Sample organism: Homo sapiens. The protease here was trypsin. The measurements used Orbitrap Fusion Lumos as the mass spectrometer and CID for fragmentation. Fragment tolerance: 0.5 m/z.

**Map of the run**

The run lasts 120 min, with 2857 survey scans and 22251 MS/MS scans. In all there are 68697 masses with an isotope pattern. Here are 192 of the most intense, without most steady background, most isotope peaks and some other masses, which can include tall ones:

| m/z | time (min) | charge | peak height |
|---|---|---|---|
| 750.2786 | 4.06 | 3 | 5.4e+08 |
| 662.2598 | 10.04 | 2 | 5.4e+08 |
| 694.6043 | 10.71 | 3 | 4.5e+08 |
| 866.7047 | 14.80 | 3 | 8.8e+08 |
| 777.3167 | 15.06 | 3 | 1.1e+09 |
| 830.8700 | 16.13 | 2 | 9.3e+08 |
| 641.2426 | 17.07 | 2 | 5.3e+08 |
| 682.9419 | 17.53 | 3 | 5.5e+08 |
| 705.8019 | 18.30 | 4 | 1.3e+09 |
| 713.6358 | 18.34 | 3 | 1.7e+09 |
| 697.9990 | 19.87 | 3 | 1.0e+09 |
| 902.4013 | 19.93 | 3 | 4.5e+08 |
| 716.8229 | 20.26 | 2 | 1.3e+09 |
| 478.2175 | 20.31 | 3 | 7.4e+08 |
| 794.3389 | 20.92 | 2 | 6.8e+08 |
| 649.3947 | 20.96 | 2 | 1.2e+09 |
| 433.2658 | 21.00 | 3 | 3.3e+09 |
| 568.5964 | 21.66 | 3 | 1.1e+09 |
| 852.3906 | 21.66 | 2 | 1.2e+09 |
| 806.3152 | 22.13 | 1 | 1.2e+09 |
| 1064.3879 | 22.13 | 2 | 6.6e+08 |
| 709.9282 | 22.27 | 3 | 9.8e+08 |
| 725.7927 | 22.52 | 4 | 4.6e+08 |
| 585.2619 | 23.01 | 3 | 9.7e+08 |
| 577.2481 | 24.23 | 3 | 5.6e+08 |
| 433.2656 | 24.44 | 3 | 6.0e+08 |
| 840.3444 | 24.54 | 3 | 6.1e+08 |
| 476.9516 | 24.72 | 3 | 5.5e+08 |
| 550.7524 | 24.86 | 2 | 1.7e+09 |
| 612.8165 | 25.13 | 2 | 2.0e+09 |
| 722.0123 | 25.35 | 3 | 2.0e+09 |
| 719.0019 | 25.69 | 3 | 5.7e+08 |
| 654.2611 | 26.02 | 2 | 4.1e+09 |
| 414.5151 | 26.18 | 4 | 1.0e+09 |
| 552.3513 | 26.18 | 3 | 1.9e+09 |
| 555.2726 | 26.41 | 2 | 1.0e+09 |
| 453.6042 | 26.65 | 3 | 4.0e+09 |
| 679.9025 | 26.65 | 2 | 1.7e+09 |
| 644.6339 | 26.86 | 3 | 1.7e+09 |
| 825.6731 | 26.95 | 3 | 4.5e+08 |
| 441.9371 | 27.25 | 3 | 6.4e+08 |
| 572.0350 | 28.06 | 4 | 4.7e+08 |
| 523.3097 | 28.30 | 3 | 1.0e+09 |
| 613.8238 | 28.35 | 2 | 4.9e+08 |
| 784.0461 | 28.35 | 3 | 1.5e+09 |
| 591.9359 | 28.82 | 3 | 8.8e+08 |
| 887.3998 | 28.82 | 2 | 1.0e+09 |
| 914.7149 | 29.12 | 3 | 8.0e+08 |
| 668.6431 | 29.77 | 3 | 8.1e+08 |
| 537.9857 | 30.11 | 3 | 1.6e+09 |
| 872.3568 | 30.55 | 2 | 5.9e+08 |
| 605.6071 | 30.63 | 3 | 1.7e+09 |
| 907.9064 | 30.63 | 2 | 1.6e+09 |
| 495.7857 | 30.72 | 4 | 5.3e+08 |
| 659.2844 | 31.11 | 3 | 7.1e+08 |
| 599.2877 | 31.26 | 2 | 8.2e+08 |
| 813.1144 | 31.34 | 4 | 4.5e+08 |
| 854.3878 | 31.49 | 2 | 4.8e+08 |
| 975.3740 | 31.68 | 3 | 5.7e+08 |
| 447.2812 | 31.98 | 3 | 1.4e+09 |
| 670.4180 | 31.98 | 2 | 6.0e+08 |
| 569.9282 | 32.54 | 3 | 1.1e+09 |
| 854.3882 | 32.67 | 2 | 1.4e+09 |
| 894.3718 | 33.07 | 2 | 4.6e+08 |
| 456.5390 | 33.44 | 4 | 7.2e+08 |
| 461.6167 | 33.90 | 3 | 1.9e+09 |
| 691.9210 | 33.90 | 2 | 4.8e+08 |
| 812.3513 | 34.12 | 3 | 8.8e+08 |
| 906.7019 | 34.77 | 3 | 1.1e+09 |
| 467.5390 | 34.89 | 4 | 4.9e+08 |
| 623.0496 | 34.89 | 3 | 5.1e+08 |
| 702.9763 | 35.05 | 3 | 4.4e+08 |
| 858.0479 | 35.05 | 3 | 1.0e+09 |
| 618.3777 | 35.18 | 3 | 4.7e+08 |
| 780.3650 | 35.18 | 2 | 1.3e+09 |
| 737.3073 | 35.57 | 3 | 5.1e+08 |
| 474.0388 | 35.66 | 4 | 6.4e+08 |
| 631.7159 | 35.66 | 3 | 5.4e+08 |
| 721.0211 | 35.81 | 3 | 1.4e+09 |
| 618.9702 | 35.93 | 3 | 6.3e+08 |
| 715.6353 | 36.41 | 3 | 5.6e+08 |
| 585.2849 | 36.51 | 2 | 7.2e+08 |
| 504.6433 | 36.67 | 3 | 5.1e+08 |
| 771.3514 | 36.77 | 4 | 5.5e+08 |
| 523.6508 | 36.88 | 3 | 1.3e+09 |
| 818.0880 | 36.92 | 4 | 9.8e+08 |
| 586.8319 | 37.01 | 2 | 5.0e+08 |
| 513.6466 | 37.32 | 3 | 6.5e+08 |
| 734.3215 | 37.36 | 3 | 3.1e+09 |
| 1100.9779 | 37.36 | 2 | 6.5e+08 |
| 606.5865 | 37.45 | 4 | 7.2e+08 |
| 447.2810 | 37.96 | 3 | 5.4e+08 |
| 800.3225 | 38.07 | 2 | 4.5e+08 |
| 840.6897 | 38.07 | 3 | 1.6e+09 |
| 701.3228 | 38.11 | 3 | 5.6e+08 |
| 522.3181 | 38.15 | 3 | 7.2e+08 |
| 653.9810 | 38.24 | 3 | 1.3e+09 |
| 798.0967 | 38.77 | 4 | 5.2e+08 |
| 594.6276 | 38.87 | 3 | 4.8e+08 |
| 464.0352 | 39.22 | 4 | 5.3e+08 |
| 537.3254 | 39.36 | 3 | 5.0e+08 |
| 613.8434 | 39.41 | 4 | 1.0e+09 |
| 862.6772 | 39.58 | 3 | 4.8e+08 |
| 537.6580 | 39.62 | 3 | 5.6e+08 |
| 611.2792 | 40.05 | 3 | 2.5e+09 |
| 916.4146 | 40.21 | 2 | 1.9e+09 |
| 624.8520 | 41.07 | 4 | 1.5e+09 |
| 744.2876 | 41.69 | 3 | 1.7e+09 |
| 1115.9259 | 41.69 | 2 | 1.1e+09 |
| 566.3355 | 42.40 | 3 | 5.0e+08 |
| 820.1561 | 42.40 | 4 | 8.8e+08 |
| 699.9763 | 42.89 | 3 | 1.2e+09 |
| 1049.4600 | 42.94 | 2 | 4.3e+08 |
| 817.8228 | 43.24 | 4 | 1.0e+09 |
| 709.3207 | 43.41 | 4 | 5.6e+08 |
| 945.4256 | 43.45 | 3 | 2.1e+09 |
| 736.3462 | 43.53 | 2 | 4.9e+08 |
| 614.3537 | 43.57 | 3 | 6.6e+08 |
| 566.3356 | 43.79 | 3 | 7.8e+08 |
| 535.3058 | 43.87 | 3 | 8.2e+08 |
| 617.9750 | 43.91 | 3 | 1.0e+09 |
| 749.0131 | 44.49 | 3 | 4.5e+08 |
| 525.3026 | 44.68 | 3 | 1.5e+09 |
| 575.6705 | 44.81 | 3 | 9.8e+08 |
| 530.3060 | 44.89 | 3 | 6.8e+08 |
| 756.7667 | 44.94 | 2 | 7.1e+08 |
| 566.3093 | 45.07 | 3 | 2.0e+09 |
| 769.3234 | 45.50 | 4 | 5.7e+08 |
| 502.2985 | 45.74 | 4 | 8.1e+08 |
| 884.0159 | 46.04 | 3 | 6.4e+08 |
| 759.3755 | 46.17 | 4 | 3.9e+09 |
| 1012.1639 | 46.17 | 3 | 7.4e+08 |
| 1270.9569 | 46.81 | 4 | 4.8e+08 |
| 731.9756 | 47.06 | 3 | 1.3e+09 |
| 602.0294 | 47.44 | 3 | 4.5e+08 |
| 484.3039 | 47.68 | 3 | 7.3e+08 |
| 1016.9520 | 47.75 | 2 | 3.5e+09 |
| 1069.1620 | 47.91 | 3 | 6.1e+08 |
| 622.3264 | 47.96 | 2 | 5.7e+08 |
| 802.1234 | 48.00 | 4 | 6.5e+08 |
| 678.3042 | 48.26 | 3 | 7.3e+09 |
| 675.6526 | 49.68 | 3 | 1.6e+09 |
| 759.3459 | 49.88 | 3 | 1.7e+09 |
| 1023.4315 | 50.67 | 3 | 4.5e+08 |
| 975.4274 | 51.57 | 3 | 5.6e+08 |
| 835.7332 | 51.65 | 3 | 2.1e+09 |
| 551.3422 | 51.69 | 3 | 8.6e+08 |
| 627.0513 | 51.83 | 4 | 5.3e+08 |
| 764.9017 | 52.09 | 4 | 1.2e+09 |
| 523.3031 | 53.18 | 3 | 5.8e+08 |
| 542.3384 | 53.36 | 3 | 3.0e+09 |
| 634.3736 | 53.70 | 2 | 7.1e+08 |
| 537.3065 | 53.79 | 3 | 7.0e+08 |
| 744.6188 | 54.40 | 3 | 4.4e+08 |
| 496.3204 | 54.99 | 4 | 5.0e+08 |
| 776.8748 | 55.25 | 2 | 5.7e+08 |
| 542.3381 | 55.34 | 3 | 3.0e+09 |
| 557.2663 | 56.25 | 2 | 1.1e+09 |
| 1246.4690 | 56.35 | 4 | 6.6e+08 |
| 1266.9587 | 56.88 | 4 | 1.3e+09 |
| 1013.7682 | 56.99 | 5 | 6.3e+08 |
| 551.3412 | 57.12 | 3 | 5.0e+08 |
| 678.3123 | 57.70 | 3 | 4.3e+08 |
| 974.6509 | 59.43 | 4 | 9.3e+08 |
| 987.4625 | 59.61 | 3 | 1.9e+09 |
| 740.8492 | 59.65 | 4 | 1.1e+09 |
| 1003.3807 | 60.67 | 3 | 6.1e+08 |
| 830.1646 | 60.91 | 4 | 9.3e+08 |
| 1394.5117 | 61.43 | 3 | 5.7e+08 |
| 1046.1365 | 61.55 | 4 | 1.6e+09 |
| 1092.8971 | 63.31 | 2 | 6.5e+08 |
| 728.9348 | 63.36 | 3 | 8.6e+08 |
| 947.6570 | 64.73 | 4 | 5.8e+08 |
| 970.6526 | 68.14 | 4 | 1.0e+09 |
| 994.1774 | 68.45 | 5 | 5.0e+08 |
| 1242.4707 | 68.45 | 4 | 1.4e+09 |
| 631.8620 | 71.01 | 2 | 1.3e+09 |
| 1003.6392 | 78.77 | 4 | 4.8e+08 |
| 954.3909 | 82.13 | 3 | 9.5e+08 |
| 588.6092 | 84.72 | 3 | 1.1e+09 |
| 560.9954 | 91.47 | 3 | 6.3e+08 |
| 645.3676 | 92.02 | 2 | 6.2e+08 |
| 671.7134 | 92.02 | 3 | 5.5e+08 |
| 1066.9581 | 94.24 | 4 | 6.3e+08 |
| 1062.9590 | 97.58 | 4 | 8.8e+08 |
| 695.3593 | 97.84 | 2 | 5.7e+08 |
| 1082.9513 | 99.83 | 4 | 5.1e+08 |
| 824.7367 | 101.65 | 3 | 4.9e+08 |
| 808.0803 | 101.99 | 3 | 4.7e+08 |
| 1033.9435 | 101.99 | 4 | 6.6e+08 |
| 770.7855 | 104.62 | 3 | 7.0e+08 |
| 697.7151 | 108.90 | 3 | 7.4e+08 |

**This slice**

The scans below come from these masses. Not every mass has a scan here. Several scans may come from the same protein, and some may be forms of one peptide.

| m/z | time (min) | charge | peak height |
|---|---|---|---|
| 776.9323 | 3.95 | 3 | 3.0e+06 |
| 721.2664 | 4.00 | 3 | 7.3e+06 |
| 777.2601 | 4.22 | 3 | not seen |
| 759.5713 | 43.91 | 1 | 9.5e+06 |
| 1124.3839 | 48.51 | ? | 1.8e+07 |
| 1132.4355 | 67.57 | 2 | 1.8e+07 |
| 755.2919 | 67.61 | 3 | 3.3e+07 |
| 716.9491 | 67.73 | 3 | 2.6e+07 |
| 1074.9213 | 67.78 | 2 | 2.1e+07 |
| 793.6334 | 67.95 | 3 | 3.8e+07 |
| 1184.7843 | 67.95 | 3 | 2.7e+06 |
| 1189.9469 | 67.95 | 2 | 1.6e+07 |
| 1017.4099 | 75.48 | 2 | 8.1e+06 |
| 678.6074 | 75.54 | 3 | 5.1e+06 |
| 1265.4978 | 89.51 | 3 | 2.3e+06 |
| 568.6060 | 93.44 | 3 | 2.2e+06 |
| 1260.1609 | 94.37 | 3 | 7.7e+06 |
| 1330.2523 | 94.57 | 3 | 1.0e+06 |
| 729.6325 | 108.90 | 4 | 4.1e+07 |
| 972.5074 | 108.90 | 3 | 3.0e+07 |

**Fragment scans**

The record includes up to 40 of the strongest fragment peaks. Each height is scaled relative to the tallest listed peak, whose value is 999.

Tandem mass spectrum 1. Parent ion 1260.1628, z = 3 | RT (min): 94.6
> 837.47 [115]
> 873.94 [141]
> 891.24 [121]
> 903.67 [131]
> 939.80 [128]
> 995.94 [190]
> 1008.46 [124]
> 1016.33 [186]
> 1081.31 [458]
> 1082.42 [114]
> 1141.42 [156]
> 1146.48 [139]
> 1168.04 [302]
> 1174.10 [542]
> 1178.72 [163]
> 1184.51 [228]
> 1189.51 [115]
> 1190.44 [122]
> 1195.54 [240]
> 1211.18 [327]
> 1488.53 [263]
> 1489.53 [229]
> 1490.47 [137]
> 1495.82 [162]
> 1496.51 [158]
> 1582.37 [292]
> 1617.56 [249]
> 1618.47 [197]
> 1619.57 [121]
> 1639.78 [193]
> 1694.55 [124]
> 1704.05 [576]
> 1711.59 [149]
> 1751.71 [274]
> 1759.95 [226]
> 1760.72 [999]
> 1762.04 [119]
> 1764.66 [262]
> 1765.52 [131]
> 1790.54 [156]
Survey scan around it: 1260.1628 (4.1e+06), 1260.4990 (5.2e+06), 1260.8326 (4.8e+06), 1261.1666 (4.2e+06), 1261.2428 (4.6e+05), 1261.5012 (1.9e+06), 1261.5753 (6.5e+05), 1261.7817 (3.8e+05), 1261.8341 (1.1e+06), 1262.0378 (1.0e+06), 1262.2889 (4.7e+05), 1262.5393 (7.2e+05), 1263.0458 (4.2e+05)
Candidate: [TMT6plex]-MESEGGADDS[Phospho]AEEGDLLDDDDNEDRGDDQLEL (0.35) or [TMT6plex]-MES[Phospho]EGGADDSAEEGDLLDDDDNEDRGDDQLEL (0.25)
Same sequence; the site is what is uncertain.
Assigned peaks for the first candidate: 1189.51 (y10); 1081.31 (y19++); 891.24 (b7); 1488.53 (b12); 1617.56 (b13); 1008.46 (b17++); 1495.82 (b25++); 1759.95 (b30++); 1190.44 (b10-H3PO4); 1489.53 (b12 M+1); 1618.47 (b13 M+1)

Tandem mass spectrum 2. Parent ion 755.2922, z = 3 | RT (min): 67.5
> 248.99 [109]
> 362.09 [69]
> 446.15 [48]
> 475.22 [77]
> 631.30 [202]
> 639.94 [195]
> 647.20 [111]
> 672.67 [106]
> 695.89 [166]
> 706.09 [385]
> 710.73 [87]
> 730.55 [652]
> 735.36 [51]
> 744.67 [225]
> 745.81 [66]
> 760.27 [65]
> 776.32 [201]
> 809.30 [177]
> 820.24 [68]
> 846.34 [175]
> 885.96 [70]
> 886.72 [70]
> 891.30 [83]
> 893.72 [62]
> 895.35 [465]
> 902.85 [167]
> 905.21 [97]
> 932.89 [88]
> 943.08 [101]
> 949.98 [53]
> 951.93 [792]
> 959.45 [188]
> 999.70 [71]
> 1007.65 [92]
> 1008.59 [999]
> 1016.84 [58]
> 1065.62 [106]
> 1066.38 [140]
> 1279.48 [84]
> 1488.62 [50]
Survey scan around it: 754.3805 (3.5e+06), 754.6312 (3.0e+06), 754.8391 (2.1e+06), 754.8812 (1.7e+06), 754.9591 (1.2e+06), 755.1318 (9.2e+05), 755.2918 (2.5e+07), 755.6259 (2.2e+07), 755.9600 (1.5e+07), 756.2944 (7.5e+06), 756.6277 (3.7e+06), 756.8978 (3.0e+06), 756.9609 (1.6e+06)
Candidate: [TMT6plex]-MESEGGADDS[Phospho]AEEGDLLDD (0.85)
Assigned peaks: 248.99 (y2); 362.09 (y3); 475.22 (y4); 647.20 (y6); 776.32 (y7); 905.21 (y8); 706.09 (b4); 820.24 (b6); 891.30 (b7); 446.15 (b7++); 1488.62 (b12); 744.67 (b12++); 809.30 (b13++); 895.35 (b15++); 951.93 (b16++); 1008.59 (b17++); 1066.38 (b18++); 631.30 (b11-H3PO4++); 695.89 (b12-H3PO4++); 760.27 (b13-H3PO4++); 846.34 (b15-H3PO4++); 902.85 (b16-H3PO4++); 943.08 (b16-H2O++); 959.45 (b17-H3PO4++); 1016.84 (b18-H3PO4++); 735.36 (a5)

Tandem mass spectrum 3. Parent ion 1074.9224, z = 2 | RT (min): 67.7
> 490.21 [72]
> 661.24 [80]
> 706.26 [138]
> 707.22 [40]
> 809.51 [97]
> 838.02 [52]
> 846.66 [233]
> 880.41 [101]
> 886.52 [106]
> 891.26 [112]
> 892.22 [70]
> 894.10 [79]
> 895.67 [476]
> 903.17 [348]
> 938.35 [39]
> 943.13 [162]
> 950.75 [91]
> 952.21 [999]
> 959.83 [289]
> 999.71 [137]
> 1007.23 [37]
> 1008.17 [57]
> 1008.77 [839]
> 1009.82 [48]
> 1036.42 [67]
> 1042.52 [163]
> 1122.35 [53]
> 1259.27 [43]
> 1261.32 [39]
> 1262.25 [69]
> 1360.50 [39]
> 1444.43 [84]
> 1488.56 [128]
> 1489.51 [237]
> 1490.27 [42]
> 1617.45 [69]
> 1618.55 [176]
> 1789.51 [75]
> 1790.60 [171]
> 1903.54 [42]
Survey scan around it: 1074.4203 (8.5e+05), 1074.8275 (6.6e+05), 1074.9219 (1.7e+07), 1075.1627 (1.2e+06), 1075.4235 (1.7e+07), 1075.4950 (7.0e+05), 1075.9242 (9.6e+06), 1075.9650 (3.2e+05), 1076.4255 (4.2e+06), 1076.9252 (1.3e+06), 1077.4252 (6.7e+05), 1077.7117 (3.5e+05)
Against scan 2, the neutral mass is about 115.02 Da lighter. Shared peaks include scan 2's b4, b7 and b12. Shifted by that mass: scan 2's y7 to 661.24 (y6 here).
Candidate: [TMT6plex]-MESEGGADDS[Phospho]AEEGDLLD (0.90)
Assigned peaks: 661.24 (y6); 490.21 (b2); 706.26 (b4); 891.26 (b7); 1488.56 (b12); 1617.45 (b13); 1789.51 (b15); 1261.32 (b11-H3PO4); 707.22 (b4 M+1); 892.22 (b7 M+1)

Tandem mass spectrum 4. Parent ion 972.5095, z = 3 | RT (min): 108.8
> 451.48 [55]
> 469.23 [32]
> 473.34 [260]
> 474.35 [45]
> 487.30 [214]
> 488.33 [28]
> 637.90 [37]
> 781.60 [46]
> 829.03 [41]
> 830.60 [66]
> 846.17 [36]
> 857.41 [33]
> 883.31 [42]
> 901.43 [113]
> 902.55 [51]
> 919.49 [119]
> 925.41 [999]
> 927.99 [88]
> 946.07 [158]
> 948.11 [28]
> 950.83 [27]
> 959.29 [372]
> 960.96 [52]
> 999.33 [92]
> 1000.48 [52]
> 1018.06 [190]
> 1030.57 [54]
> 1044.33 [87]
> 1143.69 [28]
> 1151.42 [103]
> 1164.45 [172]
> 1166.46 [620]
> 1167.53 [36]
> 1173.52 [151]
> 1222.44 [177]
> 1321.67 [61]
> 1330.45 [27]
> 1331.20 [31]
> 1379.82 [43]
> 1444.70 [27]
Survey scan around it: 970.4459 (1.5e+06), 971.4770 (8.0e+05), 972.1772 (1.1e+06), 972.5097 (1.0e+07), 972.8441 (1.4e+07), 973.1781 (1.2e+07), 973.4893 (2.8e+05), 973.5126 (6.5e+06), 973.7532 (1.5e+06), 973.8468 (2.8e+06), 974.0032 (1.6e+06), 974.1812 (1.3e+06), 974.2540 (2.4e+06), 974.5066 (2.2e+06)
Candidate: [TMT6plex]-STS[Phospho]PFGIPEEASEMLEAK[TMT6plex]PK[TMT6plex] (0.80) or [TMT6plex]-S[Phospho]TSPFGIPEEASEMLEAK[TMT6plex]PK[TMT6plex] (0.10) or [TMT6plex]-ST[Phospho]SPFGIPEEASEMLEAK[TMT6plex]PK[TMT6plex] (0.05)
Same sequence; the site is what is uncertain.
Assigned peaks for the first candidate: 473.34 (y2); 830.60 (y3); 1030.57 (y5); 1143.69 (y6); 637.90 (y7++); 781.60 (y10++); 846.17 (y11++); 959.29 (y13++); 1044.33 (y15++); 1166.46 (y17++); 999.33 (b7); 1222.44 (b18++); 487.30 (b3-H3PO4); 1173.52 (b18-H3PO4++); 901.43 (y4 or b7-H3PO4); 474.35 (y2 M+1); 488.33 (b3-H3PO4 M+1); 1000.48 (b7 M+1)

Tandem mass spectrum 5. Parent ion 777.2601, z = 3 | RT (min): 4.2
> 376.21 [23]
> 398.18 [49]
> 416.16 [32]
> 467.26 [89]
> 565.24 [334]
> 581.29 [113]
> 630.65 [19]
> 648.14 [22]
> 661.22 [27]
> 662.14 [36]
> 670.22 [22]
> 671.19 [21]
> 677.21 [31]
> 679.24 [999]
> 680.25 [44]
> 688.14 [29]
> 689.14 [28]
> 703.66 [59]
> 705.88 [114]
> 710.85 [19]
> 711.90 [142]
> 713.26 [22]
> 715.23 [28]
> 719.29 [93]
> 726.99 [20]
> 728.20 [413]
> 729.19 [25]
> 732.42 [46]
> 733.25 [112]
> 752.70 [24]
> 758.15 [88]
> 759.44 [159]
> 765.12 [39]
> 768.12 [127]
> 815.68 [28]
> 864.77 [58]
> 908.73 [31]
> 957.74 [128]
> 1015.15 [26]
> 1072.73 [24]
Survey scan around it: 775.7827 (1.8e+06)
Candidate: [TMT6plex]-EAEEGEDDRDS[Phospho]AN[Deamidated]GEDDS[Phospho] (0.90)
Assigned peaks: 416.16 (y3); 864.77 (b13++); 957.74 (b15++); 679.24 (b10-H2O++); 758.15 (b12-H3PO4++); 908.73 (b15-H3PO4++)

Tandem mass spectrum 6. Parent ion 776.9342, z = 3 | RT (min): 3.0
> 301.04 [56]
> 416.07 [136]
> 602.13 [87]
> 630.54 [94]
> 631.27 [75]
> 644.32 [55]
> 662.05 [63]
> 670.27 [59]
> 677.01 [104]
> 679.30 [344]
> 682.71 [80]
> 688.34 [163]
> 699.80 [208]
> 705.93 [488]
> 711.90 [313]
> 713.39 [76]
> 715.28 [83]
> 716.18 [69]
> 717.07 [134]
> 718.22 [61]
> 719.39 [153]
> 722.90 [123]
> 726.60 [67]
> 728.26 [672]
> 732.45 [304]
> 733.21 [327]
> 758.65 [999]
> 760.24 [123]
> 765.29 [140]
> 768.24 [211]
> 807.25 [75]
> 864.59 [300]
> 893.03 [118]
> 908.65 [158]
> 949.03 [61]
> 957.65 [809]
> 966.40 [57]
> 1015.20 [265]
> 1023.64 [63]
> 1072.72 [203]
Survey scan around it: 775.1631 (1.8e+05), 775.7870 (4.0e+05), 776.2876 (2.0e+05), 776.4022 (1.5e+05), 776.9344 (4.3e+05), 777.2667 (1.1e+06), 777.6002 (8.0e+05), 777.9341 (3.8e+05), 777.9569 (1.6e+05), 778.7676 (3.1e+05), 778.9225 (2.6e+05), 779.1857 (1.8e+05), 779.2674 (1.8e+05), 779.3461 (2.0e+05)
Compared with scan 5, the neutral mass is about 0.98 Da lighter. Shared peaks include scan 5's b13++, b15++ and y3.
Candidate: [TMT6plex]-EAEEGEDDRDS[Phospho]ANGEDDS[Phospho] (0.99)
Assigned peaks: 301.04 (y2); 416.07 (y3); 602.13 (y5); 728.26 (y12++); 630.54 (b9++); 807.25 (b12++); 864.59 (b13++); 893.03 (b14++); 957.65 (b15++); 1015.20 (b16++); 1072.72 (b17++); 719.39 (y12-H2O++); 670.27 (b4-H2O); 722.90 (b11-H3PO4++); 758.65 (b12-H3PO4++); 908.65 (b15-H3PO4++); 1023.64 (b17-H3PO4++); 679.30 (y12-H3PO4++ or b10-H2O++); 688.34 (b4 or b10++)

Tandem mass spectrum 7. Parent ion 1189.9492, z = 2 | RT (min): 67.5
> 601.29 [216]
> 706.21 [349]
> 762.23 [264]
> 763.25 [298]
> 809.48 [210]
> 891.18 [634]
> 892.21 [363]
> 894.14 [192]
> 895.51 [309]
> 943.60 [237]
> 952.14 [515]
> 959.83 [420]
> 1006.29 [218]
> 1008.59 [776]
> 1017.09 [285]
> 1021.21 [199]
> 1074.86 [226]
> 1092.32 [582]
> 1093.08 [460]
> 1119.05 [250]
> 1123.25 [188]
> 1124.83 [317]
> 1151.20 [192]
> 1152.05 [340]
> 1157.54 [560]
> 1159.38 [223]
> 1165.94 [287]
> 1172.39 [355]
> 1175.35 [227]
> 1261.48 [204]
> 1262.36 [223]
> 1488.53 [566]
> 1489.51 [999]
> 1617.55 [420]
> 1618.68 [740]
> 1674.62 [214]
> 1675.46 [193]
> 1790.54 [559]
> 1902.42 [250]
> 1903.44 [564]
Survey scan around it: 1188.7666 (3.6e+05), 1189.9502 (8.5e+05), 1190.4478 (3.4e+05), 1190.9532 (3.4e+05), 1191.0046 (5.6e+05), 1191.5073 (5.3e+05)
Relative to scan 2, this peptide measures about 115.03 Da heavier. Shared peaks include that scan's b4. Shifted by that mass: scan 2's b7 to 1006.29 (b8 here), y6 to 762.23 (y7 here).
Candidate: [TMT6plex]-MESEGGADDS[Phospho]AEEGDLLDDD (0.85) or [TMT6plex]-MES[Phospho]EGGADDSAEEGDLLDDD (0.05)
Same sequence; the site is what is uncertain.
Assigned peaks for the first candidate: 762.23 (y7); 706.21 (b4); 763.25 (b5); 1006.29 (b8); 1617.55 (b13); 1674.62 (b14); 1902.42 (b16); 1261.48 (b11-H3PO4); 891.18 (y8 or b7); 1488.53 (y13 or b12); 1675.46 (b14 M+1)

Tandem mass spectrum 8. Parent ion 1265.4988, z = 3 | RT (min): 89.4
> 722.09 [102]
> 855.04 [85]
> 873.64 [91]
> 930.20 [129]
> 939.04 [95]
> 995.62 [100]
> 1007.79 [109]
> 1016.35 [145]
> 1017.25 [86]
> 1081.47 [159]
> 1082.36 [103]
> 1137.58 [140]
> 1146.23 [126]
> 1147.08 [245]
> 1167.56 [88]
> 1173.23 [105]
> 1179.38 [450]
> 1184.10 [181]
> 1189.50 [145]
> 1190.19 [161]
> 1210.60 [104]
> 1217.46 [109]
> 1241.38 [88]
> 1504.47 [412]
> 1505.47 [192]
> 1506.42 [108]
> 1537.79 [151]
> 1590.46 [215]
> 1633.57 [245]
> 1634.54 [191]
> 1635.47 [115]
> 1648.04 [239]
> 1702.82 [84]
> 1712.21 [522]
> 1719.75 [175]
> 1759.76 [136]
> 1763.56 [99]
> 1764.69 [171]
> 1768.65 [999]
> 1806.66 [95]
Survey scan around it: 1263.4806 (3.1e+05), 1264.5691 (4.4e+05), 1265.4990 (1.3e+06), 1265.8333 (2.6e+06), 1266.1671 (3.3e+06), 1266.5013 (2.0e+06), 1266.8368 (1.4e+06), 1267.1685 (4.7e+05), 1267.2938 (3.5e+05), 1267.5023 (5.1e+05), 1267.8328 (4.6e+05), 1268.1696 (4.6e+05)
Candidate: [TMT6plex]-M[Oxidation]ESEGGADDS[Phospho]AEEGDLLDDDDNEDRGDDQLEL (0.55) or [TMT6plex]-M[Oxidation]ES[Phospho]EGGADDSAEEGDLLDDDDNEDRGDDQLEL (0.30)
Same sequence; the site is what is uncertain.
Assigned peaks for the first candidate: 1189.50 (y10); 1763.56 (y15); 939.04 (y16++); 995.62 (y17++); 1081.47 (y19++); 1146.23 (y20++); 1210.60 (y21++); 1504.47 (b12); 1633.57 (b13); 1016.35 (b17++); 1505.47 (b12 M+1); 1634.54 (b13 M+1)

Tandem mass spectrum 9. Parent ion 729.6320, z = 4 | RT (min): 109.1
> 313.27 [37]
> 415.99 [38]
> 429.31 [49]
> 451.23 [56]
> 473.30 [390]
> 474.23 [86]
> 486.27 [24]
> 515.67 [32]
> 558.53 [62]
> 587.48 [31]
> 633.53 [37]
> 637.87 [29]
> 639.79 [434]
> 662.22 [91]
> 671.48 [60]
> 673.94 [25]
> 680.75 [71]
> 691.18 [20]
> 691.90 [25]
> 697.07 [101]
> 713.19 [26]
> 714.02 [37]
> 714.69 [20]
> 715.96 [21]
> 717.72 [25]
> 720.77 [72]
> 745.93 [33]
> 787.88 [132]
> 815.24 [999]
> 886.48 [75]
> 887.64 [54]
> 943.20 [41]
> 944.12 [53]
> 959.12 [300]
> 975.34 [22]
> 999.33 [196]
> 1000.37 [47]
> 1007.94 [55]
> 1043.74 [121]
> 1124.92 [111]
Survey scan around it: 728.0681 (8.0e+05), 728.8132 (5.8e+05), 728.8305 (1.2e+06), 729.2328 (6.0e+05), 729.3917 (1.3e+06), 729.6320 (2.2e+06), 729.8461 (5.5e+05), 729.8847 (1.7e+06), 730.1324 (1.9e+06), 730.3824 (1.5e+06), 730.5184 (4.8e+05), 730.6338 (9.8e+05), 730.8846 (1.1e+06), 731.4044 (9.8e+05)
Candidate: [TMT6plex]-STS[Phospho]PFGIPEEASEMLEAK[TMT6plex]PK[TMT6plex] (0.70) or [TMT6plex]-S[Phospho]TSPFGIPEEASEMLEAK[TMT6plex]PK[TMT6plex] (0.10) or [TMT6plex]-ST[Phospho]SPFGIPEEASEMLEAK[TMT6plex]PK[TMT6plex] (0.10)
Same sequence; the site is what is uncertain.
Assigned peaks for the first candidate: 473.30 (y2); 415.99 (y3++); 637.87 (y7++); 639.79 (y13+++); 886.48 (b6); 999.33 (b7); 1007.94 (b16++); 1043.74 (b17++); 959.12 (y13++ or b16-H3PO4++); 474.23 (y2 M+1); 887.64 (b6 M+1); 1000.37 (b7 M+1)

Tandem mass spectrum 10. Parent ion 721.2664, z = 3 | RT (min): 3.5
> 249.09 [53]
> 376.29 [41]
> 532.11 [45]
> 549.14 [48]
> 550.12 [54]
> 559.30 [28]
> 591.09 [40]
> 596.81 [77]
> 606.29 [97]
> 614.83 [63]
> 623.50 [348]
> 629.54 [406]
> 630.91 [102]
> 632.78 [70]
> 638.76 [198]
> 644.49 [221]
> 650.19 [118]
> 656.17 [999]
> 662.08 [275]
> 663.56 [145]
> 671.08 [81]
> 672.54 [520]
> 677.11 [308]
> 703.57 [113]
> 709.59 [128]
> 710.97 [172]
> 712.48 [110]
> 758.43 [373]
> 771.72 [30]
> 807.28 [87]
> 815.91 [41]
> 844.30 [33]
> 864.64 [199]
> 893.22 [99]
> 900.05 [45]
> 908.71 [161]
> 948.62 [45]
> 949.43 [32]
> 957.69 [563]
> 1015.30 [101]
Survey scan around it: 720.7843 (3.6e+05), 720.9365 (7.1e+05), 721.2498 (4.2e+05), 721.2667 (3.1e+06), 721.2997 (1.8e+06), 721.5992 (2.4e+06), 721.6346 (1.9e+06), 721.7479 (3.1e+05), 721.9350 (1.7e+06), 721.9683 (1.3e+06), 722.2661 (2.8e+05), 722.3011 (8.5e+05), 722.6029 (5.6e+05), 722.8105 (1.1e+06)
Compared with scan 6, the neutral mass is about 167.00 Da lighter. The peaks in common include that scan's b9++, b12++, b13++, b15++ and b16++. Shifted by that mass: that scan's y3 to 249.09 (y2 here).
Candidate: [TMT6plex]-EAEEGEDDRDS[Phospho]ANGEDD (0.99)
Assigned peaks: 249.09 (y2); 549.14 (y5); 709.59 (y12++); 559.30 (b3); 630.91 (b9++); 771.72 (b11++); 807.28 (b12++); 864.64 (b13++); 957.69 (b15++); 1015.30 (b16++); 532.11 (y5-NH3); 758.43 (b12-H3PO4++); 844.30 (b14-H3PO4++); 908.71 (b15-H3PO4++); 893.22 (b14++ or y16-H2O++)

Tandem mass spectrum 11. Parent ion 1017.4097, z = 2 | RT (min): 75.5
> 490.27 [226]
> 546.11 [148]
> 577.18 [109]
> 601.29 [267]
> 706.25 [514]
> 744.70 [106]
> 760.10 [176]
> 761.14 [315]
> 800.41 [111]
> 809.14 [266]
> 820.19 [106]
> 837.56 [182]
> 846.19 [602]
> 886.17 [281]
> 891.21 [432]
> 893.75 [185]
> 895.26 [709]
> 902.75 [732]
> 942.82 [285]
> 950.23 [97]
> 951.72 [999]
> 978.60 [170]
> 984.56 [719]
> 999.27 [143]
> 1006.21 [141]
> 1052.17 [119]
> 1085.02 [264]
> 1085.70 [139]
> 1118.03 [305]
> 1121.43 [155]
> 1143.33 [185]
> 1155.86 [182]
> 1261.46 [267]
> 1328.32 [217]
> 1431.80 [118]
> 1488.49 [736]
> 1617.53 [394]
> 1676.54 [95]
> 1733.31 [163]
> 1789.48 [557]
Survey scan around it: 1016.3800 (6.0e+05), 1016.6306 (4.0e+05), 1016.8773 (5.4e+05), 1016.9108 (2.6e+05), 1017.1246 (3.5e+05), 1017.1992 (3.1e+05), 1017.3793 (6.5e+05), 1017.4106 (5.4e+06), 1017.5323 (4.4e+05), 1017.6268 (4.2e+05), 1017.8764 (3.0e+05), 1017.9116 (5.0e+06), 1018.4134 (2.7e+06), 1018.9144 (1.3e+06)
Against scan 3, this peptide measures about 115.03 Da lighter. Shared peaks include that scan's b2, b4, b7, b12, b13 and b15. Moved by the same mass: scan 3's y6 to 546.11 (y5 here).
Candidate: [TMT6plex]-MESEGGADDS[Phospho]AEEGDLL (0.99)
Assigned peaks: 546.11 (y5); 1143.33 (y10); 1328.32 (y13); 490.27 (b2); 577.18 (b3); 706.25 (b4); 820.19 (b6); 891.21 (b7); 1006.21 (b8); 1121.43 (b9); 1488.49 (b12); 1617.53 (b13); 1789.48 (b15); 1261.46 (b11-H3PO4)

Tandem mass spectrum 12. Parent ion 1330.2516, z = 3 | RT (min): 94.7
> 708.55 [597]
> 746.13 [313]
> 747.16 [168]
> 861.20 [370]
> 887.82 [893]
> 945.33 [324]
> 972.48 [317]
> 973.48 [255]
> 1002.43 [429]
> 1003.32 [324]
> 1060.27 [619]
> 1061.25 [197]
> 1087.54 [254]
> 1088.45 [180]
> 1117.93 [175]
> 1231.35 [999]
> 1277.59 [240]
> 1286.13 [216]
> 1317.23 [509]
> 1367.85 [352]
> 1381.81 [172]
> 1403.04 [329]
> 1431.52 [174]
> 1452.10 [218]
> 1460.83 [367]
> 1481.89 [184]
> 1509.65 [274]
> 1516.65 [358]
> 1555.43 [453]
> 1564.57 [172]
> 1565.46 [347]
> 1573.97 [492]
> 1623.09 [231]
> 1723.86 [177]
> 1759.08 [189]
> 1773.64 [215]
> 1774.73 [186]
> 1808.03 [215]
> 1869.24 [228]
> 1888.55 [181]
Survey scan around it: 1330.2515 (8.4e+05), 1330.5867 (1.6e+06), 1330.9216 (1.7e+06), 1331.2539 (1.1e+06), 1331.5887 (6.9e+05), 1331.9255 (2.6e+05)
Candidate: [TMT6plex]-SEGGADDS[Phospho]AEEGDLLDDDDNEDRGDDQLELIK[TMT6plex] (0.85) or [TMT6plex]-S[Phospho]EGGADDSAEEGDLLDDDDNEDRGDDQLELIK[TMT6plex] (0.05)
Same sequence; the site is what is uncertain.
Assigned peaks for the first candidate: 972.48 (y6); 1087.54 (y7); 708.55 (y10++); 1773.64 (y13); 1888.55 (y14); 1060.27 (y16++); 1117.93 (y17++); 746.13 (b6); 861.20 (b7); 1431.52 (b13-H3PO4); 1403.04 (b25-H3PO4++); 747.16 (b6 M+1); 1088.45 (y7 M+1); 1774.73 (y13 M+1)

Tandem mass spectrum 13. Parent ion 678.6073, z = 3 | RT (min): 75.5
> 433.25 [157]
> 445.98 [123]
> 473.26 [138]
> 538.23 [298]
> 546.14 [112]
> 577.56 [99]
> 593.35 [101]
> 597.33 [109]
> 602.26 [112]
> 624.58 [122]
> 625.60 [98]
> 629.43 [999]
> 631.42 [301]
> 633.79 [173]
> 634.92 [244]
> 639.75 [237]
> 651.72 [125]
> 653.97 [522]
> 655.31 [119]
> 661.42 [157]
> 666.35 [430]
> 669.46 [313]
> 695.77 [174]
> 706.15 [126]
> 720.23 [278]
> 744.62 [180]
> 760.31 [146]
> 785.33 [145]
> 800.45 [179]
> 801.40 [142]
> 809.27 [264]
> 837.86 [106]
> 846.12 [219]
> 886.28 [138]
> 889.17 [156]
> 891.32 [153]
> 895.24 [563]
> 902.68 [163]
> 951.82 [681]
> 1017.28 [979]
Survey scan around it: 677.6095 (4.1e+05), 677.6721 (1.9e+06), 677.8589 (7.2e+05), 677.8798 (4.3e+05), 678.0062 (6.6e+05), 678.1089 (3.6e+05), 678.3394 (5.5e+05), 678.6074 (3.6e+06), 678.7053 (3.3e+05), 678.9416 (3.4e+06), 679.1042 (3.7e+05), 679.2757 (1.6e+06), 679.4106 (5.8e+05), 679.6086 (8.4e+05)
Same neutral mass as scan 11, at another charge and at about the same time. The peaks in common include that scan's b4, b7 and y5.
Candidate: [TMT6plex]-MESEGGADDS[Phospho]AEEGDLL (0.90)
Assigned peaks: 546.14 (y5); 706.15 (b4); 891.32 (b7); 809.27 (b13++); 837.86 (b14++); 895.24 (b15++); 951.82 (b16++); 631.42 (b11-H3PO4++); 695.77 (b12-H3PO4++); 760.31 (b13-H3PO4++); 800.45 (b13-H2O++)

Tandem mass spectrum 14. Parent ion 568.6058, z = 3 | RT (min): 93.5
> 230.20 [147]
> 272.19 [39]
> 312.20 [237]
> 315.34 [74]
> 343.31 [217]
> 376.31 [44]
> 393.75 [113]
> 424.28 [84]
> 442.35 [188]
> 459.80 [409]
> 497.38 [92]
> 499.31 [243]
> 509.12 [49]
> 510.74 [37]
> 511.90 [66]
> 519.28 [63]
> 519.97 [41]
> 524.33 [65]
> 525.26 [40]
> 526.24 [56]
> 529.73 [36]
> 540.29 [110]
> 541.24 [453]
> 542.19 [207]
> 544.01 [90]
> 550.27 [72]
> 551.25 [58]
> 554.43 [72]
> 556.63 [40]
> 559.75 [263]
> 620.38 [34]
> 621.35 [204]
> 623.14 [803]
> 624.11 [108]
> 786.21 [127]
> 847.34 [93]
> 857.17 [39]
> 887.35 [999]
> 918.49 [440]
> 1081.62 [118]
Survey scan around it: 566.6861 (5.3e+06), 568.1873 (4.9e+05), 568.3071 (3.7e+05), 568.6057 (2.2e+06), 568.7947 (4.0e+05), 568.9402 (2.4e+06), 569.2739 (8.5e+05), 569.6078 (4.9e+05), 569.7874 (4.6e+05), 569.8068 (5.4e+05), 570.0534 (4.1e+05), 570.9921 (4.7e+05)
Candidate: [TMT6plex]-FLMPEAYPSS[Phospho]PR (0.60) or [TMT6plex]-FLMPEAYPS[Phospho]SPR (0.40)
Same sequence; the site is what is uncertain.
Assigned peaks for the first candidate: 272.19 (y2); 526.24 (y4); 623.14 (y5); 312.20 (y5++); 786.21 (y6); 393.75 (y6++); 857.17 (y7); 621.35 (b3); 847.34 (b5); 424.28 (b5++); 918.49 (b6); 459.80 (b6++); 1081.62 (b7); 541.24 (b7++); 509.12 (y4-NH3); 624.11 (y5 M+1)

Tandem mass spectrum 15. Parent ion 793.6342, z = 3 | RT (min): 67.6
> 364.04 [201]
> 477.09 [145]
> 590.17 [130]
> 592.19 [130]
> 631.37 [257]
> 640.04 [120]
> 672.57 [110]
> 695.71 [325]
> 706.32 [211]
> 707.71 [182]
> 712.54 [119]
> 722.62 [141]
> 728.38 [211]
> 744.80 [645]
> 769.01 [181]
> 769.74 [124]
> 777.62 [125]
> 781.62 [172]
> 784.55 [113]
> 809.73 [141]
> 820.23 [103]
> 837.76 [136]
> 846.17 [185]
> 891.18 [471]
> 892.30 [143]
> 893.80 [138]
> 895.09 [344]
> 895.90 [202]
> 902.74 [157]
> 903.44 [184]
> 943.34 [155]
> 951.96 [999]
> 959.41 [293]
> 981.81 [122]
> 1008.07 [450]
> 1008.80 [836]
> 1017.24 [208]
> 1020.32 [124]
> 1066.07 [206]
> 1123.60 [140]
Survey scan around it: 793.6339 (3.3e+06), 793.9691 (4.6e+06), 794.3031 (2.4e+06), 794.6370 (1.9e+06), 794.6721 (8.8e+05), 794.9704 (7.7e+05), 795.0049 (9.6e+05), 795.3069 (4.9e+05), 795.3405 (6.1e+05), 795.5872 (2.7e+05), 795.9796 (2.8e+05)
Compared with scan 2, this peptide measures about 115.03 Da heavier. Shared peaks include that scan's b12++, b13++, b15++, b16++, b17++ and b18++. Moved by the same mass: that scan's y2 to 364.04 (y3 here), y3 to 477.09 (y4 here), y4 to 590.17 (y5 here), y7 to 891.18 (y8 here), y8 to 1020.32 (y9 here).
Candidate: [TMT6plex]-MES[Phospho]EGGADDSAEEGDLLDDD (0.60) or [TMT6plex]-MESEGGADDS[Phospho]AEEGDLLDDD (0.30)
Same sequence; the site is what is uncertain.
Assigned peaks for the first candidate: 364.04 (y3); 477.09 (y4); 590.17 (y5); 891.18 (y8); 1020.32 (y9); 744.80 (b12++); 809.73 (b13++); 837.76 (b14++); 895.09 (b15++); 951.96 (b16++); 1008.80 (b17++); 1066.07 (b18++); 1123.60 (b19++); 631.37 (b11-H3PO4++); 695.71 (b12-H3PO4++); 846.17 (b15-H3PO4++); 902.74 (b16-H3PO4++); 959.41 (b17-H3PO4++); 1017.24 (b18-H3PO4++); 892.30 (y8 M+1)

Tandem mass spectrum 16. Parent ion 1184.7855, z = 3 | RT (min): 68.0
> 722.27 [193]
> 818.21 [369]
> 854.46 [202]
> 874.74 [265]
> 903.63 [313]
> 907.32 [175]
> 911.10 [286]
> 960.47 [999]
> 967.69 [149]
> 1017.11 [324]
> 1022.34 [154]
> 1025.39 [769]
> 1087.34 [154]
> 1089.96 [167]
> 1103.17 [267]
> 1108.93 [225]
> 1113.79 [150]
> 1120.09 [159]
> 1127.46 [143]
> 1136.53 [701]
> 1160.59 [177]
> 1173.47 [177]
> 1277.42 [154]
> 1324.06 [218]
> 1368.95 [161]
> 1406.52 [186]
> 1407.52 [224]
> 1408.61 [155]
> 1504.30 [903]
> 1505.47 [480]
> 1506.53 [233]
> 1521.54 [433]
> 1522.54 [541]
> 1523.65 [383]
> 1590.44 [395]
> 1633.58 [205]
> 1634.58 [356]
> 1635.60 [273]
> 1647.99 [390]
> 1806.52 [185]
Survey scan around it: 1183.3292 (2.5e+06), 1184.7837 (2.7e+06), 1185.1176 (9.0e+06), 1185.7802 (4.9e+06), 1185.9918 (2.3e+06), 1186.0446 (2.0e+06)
Candidate: [TMT6plex]-M[Oxidation]ESEGGADDS[Phospho]AEEGDLLDDDDNEDRGDDQL (0.85)
Assigned peaks: 1406.52 (y12); 1521.54 (y13); 1634.58 (y14); 874.74 (y15++); 960.47 (y17++); 722.27 (b4); 907.32 (b7); 1022.34 (b8); 1633.58 (b13); 903.63 (b15++); 1277.42 (b11-H3PO4); 854.46 (b15-H3PO4++); 911.10 (b16-H3PO4++); 967.69 (b17-H3PO4++); 1025.39 (y18++ or b18-H3PO4++); 1635.60 (y14 M+1)

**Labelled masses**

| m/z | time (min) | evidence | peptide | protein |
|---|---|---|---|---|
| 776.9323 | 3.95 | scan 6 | [TMT6plex]-EAEEGEDDRDS[Phospho]ANGEDDS[Phospho] | HNRNPC |
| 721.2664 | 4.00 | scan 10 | [TMT6plex]-EAEEGEDDRDS[Phospho]ANGEDD | HNRNPC |
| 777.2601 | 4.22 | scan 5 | [TMT6plex]-EAEEGEDDRDS[Phospho]AN[Deamidated]GEDDS[Phospho] | HNRNPC |
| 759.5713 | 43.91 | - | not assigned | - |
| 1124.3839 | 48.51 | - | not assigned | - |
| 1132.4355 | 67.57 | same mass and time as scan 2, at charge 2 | [TMT6plex]-MESEGGADDS[Phospho]AEEGDLLDD | HNRNPC |
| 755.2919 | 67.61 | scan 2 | [TMT6plex]-MESEGGADDS[Phospho]AEEGDLLDD | HNRNPC |
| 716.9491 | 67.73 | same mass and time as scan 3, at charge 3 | [TMT6plex]-MESEGGADDS[Phospho]AEEGDLLD | HNRNPC |
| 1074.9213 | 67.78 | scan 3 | [TMT6plex]-MESEGGADDS[Phospho]AEEGDLLD | HNRNPC |
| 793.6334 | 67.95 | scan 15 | [TMT6plex]-MES[Phospho]EGGADDSAEEGDLLDDD (site uncertain) | HNRNPC |
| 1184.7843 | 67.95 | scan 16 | [TMT6plex]-M[Oxidation]ESEGGADDS[Phospho]AEEGDLLDDDDNEDRGDDQL | HNRNPC |
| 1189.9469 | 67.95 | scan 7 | [TMT6plex]-MESEGGADDS[Phospho]AEEGDLLDDD (site uncertain) | HNRNPC |
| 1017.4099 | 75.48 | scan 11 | [TMT6plex]-MESEGGADDS[Phospho]AEEGDLL | HNRNPC |
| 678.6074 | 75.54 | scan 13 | [TMT6plex]-MESEGGADDS[Phospho]AEEGDLL | HNRNPC |
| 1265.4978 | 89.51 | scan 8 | [TMT6plex]-M[Oxidation]ESEGGADDS[Phospho]AEEGDLLDDDDNEDRGDDQLEL (site uncertain) | HNRNPC |
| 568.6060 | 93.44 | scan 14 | [TMT6plex]-FLMPEAYPSS[Phospho]PR (site uncertain) | SIPA1L1 |
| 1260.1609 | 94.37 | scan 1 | [TMT6plex]-MESEGGADDS[Phospho]AEEGDLLDDDDNEDRGDDQLEL (only a guess) | HNRNPC, if the peptide is right |
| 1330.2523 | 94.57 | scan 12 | [TMT6plex]-SEGGADDS[Phospho]AEEGDLLDDDDNEDRGDDQLELIK[TMT6plex] (site uncertain) | HNRNPC |
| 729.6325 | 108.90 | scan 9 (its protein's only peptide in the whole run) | [TMT6plex]-STS[Phospho]PFGIPEEASEMLEAK[TMT6plex]PK[TMT6plex] (site uncertain) | GPRASP2 (rests on one peptide) |
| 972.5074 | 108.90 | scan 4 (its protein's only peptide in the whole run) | [TMT6plex]-STS[Phospho]PFGIPEEASEMLEAK[TMT6plex]PK[TMT6plex] (site uncertain) | GPRASP2 (rests on one peptide) |

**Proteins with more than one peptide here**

- Scans 2, 3, 5, 6, 7, 8, 10, 11, 12, 13, 15 and 16: 9 peptides of Heterogeneous nuclear ribonucleoproteins C1/C2 (HNRNPC, P07910). These scans cover residues 251-284 and 289-306 of its 306 residues. Scan 1 may belong here too.